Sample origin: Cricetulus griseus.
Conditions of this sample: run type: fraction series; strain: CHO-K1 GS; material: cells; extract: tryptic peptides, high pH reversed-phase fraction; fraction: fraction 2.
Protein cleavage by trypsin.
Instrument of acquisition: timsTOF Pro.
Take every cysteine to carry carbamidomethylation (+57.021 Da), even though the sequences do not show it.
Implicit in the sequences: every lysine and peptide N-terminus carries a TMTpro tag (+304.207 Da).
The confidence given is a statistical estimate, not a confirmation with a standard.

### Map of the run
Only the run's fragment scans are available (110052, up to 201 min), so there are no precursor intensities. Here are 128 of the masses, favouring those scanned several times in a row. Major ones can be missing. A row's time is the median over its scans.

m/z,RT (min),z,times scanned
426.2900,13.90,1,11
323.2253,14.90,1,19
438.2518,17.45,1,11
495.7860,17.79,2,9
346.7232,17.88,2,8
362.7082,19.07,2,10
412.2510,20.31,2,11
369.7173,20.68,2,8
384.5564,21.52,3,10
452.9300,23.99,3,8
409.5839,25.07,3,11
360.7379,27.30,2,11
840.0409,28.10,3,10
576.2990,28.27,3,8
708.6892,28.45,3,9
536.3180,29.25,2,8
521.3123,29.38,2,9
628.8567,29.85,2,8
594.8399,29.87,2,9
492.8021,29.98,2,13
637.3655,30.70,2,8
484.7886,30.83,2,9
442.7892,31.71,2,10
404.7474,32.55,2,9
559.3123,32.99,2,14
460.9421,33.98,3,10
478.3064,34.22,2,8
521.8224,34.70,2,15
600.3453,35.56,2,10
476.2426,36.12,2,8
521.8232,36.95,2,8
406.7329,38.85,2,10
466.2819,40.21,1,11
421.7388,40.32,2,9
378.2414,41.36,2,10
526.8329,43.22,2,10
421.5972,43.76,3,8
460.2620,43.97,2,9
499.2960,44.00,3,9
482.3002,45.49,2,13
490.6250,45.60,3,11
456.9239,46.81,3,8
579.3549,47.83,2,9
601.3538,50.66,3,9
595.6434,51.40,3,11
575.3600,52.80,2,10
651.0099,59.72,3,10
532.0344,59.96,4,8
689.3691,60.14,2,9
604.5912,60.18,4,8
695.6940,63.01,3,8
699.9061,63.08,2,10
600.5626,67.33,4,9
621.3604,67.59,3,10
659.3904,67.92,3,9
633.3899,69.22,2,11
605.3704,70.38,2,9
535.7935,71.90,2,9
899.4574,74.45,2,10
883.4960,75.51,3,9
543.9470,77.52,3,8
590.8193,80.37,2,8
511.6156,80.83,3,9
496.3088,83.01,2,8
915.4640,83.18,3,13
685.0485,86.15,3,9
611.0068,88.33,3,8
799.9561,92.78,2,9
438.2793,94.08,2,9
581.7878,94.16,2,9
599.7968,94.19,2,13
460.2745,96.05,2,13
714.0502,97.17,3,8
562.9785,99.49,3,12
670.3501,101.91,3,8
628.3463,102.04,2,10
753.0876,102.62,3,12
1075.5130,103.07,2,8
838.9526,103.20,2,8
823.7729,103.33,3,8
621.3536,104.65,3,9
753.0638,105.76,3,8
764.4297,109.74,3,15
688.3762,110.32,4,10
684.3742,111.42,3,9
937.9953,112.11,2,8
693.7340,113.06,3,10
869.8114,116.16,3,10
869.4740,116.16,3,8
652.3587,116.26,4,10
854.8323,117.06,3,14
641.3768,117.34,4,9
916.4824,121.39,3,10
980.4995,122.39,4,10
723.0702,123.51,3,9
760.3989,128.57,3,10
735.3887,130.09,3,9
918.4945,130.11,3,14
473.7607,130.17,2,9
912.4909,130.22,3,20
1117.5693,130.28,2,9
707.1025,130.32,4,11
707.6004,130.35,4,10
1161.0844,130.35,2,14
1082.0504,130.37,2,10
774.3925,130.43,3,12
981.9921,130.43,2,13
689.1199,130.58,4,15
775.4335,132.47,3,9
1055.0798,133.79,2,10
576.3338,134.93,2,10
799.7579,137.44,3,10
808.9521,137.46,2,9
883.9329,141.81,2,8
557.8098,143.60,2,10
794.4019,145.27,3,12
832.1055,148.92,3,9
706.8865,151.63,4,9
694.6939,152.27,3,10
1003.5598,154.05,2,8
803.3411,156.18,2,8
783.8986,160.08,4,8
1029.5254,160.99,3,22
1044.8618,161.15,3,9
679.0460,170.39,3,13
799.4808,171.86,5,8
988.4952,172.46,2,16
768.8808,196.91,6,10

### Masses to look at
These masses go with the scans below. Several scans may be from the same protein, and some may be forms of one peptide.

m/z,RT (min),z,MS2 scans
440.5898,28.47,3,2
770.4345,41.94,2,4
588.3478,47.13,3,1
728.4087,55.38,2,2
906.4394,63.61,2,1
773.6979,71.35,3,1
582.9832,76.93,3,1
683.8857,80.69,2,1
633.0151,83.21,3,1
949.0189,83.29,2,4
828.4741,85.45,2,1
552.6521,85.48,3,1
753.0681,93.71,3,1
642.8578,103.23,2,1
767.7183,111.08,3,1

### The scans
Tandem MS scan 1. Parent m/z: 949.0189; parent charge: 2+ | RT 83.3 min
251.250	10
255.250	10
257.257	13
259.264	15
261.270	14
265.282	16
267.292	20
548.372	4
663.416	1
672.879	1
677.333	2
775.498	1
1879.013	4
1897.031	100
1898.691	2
Interpretation: NEEPYGQLNPK (very likely, 90%)
Protein: Phosphatidylinositol 4-kinase type 2 (Pi4k2a, A0A8C2LMT4)
Fragment ions:
548.372 y2
775.498 y4
677.333 b3
1897.031 parent

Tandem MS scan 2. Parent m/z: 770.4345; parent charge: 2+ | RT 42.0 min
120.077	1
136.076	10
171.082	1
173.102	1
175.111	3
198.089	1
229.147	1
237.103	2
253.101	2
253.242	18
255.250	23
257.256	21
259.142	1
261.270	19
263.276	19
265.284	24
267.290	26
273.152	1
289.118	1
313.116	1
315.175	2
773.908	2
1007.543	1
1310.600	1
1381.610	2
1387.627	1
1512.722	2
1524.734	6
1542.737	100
Interpretation: TQPTQDNK (toss-up, 60%) or another sequence or form (toss-up, 40%)
Protein: DNA (cytosine-5)-methyltransferase 1 (H671_4g12469, A0A061I9I5), if the peptide is right
Fragment ions: -

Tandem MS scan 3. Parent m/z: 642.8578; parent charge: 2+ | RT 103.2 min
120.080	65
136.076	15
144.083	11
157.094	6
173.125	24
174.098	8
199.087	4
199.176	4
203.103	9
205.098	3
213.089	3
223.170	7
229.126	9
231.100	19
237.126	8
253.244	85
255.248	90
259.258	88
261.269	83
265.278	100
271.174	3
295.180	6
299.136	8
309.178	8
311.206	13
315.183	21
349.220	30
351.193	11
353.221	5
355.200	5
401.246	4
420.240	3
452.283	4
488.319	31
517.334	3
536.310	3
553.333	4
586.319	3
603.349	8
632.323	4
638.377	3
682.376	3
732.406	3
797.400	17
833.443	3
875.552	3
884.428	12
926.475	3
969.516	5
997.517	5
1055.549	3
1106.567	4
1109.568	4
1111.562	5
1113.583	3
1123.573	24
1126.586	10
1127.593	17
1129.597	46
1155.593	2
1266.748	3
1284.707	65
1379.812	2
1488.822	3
Interpretation: FTEDSLLR (very likely, 90%)
Protein: DNA (cytosine-5)-methyltransferase 1 (H671_4g12469, A0A061I9I5)
Fragment ions:
488.319 y4
603.349 y5
833.443 y7
452.283 b1
553.333 b2
682.376 b3
797.400 b4
884.428 b5
997.517 b6
271.174 y2-NH3
586.319 y5-NH3
969.516 a6
1284.707 parent
120.080 imm F

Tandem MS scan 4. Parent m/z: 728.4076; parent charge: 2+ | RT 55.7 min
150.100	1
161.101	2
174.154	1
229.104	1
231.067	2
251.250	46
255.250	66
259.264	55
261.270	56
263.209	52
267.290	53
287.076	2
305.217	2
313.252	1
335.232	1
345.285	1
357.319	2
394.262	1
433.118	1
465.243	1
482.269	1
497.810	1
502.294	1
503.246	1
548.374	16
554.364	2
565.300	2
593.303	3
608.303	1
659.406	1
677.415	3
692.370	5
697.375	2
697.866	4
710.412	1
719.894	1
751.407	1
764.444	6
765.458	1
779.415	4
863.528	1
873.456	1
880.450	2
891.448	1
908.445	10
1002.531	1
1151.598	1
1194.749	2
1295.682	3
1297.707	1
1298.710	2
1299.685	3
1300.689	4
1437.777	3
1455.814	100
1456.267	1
Interpretation: CQVSEPK (very likely, 90%)
Protein: DNA (cytosine-5)-methyltransferase 1 (H671_4g12469, A0A061I9I5)
Fragment ions:
548.374 y2
677.415 y3
764.444 y4
863.528 y5
465.243 b1
593.303 b2
692.370 b3
779.415 b4
908.445 b5
659.406 y3-H2O
565.300 a2
751.407 a4
880.450 a5
719.894 parent-NH3++
1455.814 parent

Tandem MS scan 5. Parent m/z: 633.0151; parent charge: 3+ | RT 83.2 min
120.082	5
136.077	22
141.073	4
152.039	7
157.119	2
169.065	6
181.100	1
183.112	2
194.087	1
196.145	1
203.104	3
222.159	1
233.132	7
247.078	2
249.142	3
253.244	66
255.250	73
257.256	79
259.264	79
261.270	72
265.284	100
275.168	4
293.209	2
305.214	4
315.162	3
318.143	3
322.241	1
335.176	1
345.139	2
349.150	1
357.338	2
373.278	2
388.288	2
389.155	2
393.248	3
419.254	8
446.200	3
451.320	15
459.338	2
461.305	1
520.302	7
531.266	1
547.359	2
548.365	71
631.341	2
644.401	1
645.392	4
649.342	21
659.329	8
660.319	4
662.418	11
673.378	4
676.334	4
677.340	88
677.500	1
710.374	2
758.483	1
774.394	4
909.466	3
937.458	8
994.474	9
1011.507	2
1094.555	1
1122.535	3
Interpretation: NEEPYGQLNPK (near certain, 99%)
Protein: Phosphatidylinositol 4-kinase type 2 (Pi4k2a, A0A8C2LMT4)
Fragment ions:
451.320 y1
548.365 y2
662.418 y3
419.254 b1
677.340 b3
774.394 b4
937.458 b5
994.474 b6
1122.535 b7
644.401 y3-H2O
645.392 y3-NH3
758.483 y4-NH3
531.266 b2-NH3
659.329 b3-H2O
660.319 b3-NH3
520.302 a2
649.342 a3
909.466 a5
318.143 internal PYG
349.150 internal YGQ
446.200 internal PYGQ
136.077 imm Y
305.214 tag ion

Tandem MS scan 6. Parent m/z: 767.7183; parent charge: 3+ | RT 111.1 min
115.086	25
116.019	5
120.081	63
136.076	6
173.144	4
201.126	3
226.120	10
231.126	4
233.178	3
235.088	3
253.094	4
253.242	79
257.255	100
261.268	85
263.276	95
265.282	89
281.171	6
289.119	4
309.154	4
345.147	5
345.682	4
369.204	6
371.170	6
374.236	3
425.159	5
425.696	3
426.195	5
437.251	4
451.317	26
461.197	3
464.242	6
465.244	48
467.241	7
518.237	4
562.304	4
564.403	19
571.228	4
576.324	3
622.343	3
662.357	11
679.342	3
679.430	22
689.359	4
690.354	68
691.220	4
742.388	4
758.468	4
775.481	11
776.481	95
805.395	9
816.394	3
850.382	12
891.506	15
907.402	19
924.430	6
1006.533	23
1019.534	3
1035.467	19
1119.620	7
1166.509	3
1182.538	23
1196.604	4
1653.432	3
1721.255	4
Interpretation: CPQCGQFLDDPDLK (near certain, 99%)
Protein: DNA (cytosine-5)-methyltransferase 1 (H671_4g12469, A0A061I9I5)
Fragment ions:
451.317 y1
564.403 y2
679.430 y3
776.481 y4
891.506 y5
1006.533 y6
1119.620 y7
465.244 b1
562.304 b2
690.354 b3
850.382 b4
907.402 b5
1035.467 b6
1182.538 b7
758.468 y4-H2O
689.359 y9-NH3++
437.251 a1
662.357 a3
226.120 internal PQ
571.228 internal PQCGQ
120.081 imm F

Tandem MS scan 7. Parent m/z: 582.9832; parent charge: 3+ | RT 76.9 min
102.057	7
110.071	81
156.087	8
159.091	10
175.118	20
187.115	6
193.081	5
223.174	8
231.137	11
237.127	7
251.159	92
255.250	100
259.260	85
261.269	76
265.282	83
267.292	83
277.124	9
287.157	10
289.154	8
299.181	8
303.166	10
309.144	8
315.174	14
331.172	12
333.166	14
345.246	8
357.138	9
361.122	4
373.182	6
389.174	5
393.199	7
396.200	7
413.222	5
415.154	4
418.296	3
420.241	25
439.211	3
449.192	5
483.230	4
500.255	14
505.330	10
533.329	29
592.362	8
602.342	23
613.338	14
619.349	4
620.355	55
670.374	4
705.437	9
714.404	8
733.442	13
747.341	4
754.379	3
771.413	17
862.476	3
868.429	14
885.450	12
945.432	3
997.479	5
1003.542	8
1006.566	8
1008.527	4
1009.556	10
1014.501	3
Interpretation: DLSLENGTLSHTR (near certain, 99%)
Protein: DNA (cytosine-5)-methyltransferase 1 (H671_4g12469, A0A061I9I5)
Fragment ions:
175.118 y1
413.222 y3
500.255 y4
613.338 y5
771.413 y7
885.450 y8
1014.501 y9
420.241 b1
533.329 b2
620.355 b3
733.442 b4
862.476 b5
396.200 y3-NH3
483.230 y4-NH3
754.379 y7-NH3
868.429 y8-NH3
997.479 y9-NH3
602.342 b3-H2O
505.330 a2
592.362 a3
110.071 imm H

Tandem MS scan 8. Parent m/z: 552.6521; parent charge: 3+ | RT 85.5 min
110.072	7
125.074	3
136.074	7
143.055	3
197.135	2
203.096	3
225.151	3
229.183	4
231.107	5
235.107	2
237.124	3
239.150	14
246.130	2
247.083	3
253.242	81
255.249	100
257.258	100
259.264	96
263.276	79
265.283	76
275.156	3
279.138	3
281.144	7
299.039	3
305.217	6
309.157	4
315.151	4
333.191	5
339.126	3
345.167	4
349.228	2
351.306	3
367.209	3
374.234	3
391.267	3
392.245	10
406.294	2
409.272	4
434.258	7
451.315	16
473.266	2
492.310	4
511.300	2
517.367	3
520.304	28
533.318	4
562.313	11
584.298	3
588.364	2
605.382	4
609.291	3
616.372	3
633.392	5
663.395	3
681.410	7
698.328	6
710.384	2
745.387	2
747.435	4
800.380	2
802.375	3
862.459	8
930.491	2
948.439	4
Interpretation: SQLNDLETK (very likely, 90%)
Protein: DNA (cytosine-5)-methyltransferase 1 (H671_4g12469, A0A061I9I5)
Fragment ions:
451.315 y1
681.410 y3
392.245 b1
520.304 b2
633.392 b3
747.435 b4
862.459 b5
663.395 y3-H2O
616.372 b3-NH3
492.310 a2
305.217 tag ion

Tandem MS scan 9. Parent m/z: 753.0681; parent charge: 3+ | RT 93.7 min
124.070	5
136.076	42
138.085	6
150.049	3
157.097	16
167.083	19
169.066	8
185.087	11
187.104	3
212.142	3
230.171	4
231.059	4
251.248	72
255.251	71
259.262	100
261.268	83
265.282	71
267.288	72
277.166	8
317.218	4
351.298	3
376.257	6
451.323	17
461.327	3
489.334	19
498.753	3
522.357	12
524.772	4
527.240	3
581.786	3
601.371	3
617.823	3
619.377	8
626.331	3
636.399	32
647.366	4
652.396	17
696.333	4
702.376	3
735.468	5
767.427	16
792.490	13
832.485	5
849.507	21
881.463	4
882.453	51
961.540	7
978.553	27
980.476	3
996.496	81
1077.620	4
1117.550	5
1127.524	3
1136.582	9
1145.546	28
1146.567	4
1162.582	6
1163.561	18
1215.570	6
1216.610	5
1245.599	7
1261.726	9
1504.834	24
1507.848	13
Interpretation: AIYDDNPSVEGGVNAK (near certain, 99%)
Protein: DNA (cytosine-5)-methyltransferase 1 (H671_4g12469, A0A061I9I5)
Fragment ions:
451.323 y1
522.357 y2
636.399 y3
735.468 y4
792.490 y5
849.507 y6
978.553 y7
1077.620 y8
489.334 b2
652.396 b3
767.427 b4
882.453 b5
996.496 b6
619.377 y3-NH3
832.485 y6-NH3
1162.582 b8-H2O
1163.561 b8-NH3
136.076 imm Y

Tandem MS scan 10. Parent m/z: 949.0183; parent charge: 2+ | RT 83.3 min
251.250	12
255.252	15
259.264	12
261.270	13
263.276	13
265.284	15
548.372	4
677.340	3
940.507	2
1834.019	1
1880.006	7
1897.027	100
Interpretation: NEEPYGQLNPK (toss-up, 60%) or another sequence or form (toss-up, 40%)
Protein: Phosphatidylinositol 4-kinase type 2 (Pi4k2a, A0A8C2LMT4), if the peptide is right
Fragment ions:
548.372 y2
677.340 b3
940.507 parent-NH3++
1897.027 parent

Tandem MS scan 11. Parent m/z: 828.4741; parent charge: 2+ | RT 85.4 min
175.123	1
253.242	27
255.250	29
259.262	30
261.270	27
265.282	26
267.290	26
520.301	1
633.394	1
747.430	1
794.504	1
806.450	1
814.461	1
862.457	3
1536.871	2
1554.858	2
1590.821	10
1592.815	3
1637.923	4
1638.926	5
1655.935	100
Same neutral mass as scan 8, in a different charge state and at about the same time. Recurring here: scan 8's b2, b3, b4 and b5.
Interpretation: SQLNDLETK (very likely, 90%)
Protein: DNA (cytosine-5)-methyltransferase 1 (H671_4g12469, A0A061I9I5)
Fragment ions:
794.504 y4
520.301 b2
633.394 b3
747.430 b4
862.457 b5
1655.935 parent

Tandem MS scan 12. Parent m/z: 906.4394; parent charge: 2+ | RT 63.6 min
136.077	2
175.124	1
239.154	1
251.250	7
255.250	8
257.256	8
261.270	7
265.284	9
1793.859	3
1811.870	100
Interpretation: STSESYTQSFQSR (toss-up, 60%) or another sequence or form (toss-up, 40%)
Protein: Phosphatidylinositol 4-kinase type 2 (Pi4k2a, A0A8C2LMT4), if the peptide is right
Fragment ions:
1811.870 parent
136.077 imm Y

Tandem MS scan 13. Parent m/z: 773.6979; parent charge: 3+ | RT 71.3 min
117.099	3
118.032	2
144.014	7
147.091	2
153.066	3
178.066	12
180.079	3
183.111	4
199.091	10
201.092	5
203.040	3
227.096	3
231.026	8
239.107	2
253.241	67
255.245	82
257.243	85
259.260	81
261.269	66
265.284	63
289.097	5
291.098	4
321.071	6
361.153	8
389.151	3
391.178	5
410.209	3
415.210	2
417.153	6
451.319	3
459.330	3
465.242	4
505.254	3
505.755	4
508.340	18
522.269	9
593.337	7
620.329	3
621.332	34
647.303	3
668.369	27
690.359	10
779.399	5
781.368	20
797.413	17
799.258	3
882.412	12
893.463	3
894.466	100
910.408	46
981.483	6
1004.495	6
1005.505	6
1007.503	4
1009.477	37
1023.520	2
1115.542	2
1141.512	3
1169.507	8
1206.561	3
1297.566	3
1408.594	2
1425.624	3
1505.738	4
Interpretation: CGVCEVCQQPECGK (near certain, 99%)
Protein: DNA (cytosine-5)-methyltransferase 1 (H671_4g12469, A0A061I9I5)
Fragment ions:
451.319 y1
508.340 y2
668.369 y3
797.413 y4
894.466 y5
465.242 b1
522.269 b2
621.332 b3
781.368 b4
910.408 b5
1009.477 b6
1169.507 b7
1297.566 b8
1425.624 b9
779.399 y4-H2O
1005.505 y6-NH3
647.303 y8-NH3++
1408.594 b9-NH3
593.337 a3
882.412 a5
981.483 a6
1141.512 a7
389.151 internal VCE
417.153 internal CQQ

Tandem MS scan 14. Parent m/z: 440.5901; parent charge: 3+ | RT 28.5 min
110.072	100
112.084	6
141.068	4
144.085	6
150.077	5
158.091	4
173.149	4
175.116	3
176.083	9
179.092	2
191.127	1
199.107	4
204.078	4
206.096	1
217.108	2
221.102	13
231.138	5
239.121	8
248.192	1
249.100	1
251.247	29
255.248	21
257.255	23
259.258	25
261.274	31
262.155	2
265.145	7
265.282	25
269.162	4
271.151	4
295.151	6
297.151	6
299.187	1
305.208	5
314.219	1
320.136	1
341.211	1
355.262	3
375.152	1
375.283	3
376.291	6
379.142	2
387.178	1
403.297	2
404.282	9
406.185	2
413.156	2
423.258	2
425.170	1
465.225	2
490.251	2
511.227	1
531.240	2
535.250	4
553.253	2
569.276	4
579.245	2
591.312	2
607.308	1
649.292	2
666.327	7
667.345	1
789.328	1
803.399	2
Interpretation: VLHPEQHR (very likely, 95%)
Protein: DNA (cytosine-5)-methyltransferase 1 (H671_4g12469, A0A061I9I5)
Fragment ions:
175.116 y1
569.276 y4
666.327 y5
803.399 y6
404.282 b1
158.091 y1-NH3
295.151 y2-NH3
649.292 y5-NH3
376.291 a1
110.072 imm H

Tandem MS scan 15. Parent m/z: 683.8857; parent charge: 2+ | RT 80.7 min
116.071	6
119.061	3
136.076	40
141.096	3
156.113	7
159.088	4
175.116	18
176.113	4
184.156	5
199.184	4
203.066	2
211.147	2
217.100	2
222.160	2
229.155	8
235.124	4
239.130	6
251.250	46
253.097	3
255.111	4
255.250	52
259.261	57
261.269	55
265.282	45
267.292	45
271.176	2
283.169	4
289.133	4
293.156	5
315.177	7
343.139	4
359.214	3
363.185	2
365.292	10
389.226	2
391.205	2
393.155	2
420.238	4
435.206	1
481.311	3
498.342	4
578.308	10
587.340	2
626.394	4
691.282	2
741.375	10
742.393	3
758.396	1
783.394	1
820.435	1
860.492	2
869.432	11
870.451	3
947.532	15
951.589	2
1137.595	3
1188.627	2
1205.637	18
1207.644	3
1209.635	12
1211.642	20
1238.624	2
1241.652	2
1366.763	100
Interpretation: DSAYQPILR (near certain, 99%)
Protein: DNA (cytosine-5)-methyltransferase 1 (H671_4g12469, A0A061I9I5)
Fragment ions:
175.116 y1
498.342 y4
626.394 y5
860.492 y7
947.532 y8
420.238 b1
578.308 b3
741.375 b4
869.432 b5
271.176 y2-NH3
481.311 y4-NH3
1366.763 parent
136.076 imm Y

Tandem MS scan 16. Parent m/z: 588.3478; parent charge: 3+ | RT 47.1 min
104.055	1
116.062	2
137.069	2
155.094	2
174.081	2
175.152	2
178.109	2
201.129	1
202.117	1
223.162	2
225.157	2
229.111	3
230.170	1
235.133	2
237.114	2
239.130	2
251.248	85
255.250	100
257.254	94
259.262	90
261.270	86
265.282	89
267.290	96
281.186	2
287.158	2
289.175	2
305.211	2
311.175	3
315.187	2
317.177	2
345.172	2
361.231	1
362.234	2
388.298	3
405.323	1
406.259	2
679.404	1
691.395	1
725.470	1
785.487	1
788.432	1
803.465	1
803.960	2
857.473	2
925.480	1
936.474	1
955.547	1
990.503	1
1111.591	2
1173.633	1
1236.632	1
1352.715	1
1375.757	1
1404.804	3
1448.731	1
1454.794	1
Interpretation: no reliable match

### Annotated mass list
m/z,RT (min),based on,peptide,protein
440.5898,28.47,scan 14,VLHPEQHR,DNA (cytosine-5)-methyltransferase 1 (A0A061I9I5)
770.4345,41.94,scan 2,TQPTQDNK (uncertain),"DNA (cytosine-5)-methyltransferase 1 (A0A061I9I5), if the peptide is right"
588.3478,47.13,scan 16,no label,-
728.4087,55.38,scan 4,CQVSEPK,DNA (cytosine-5)-methyltransferase 1 (A0A061I9I5)
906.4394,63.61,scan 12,STSESYTQSFQSR (uncertain),"Pi4k2a, if the peptide is right"
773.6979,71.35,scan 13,CGVCEVCQQPECGK,DNA (cytosine-5)-methyltransferase 1 (A0A061I9I5)
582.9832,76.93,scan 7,DLSLENGTLSHTR,DNA (cytosine-5)-methyltransferase 1 (A0A061I9I5)
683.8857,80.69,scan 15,DSAYQPILR,DNA (cytosine-5)-methyltransferase 1 (A0A061I9I5)
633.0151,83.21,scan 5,NEEPYGQLNPK,Pi4k2a
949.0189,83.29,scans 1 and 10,NEEPYGQLNPK,Pi4k2a
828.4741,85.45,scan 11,SQLNDLETK,DNA (cytosine-5)-methyltransferase 1 (A0A061I9I5)
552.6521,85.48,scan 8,SQLNDLETK,DNA (cytosine-5)-methyltransferase 1 (A0A061I9I5)
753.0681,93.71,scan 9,AIYDDNPSVEGGVNAK,DNA (cytosine-5)-methyltransferase 1 (A0A061I9I5)
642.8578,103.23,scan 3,FTEDSLLR,DNA (cytosine-5)-methyltransferase 1 (A0A061I9I5)
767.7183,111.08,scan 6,CPQCGQFLDDPDLK,DNA (cytosine-5)-methyltransferase 1 (A0A061I9I5)

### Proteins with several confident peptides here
- Scans 3, 4, 6, 7, 8, 9, 11, 13, 14 and 15: 9 peptides of DNA (cytosine-5)-methyltransferase 1 (H671_4g12469, A0A061I9I5). These scans cover residues 437-445, 467-479, 760-773, 849-864, 953-960, 1060-1073, 1529-1535, 1809-1817 and 1946-1953 of its 2024 residues. Scan 2 may belong here too.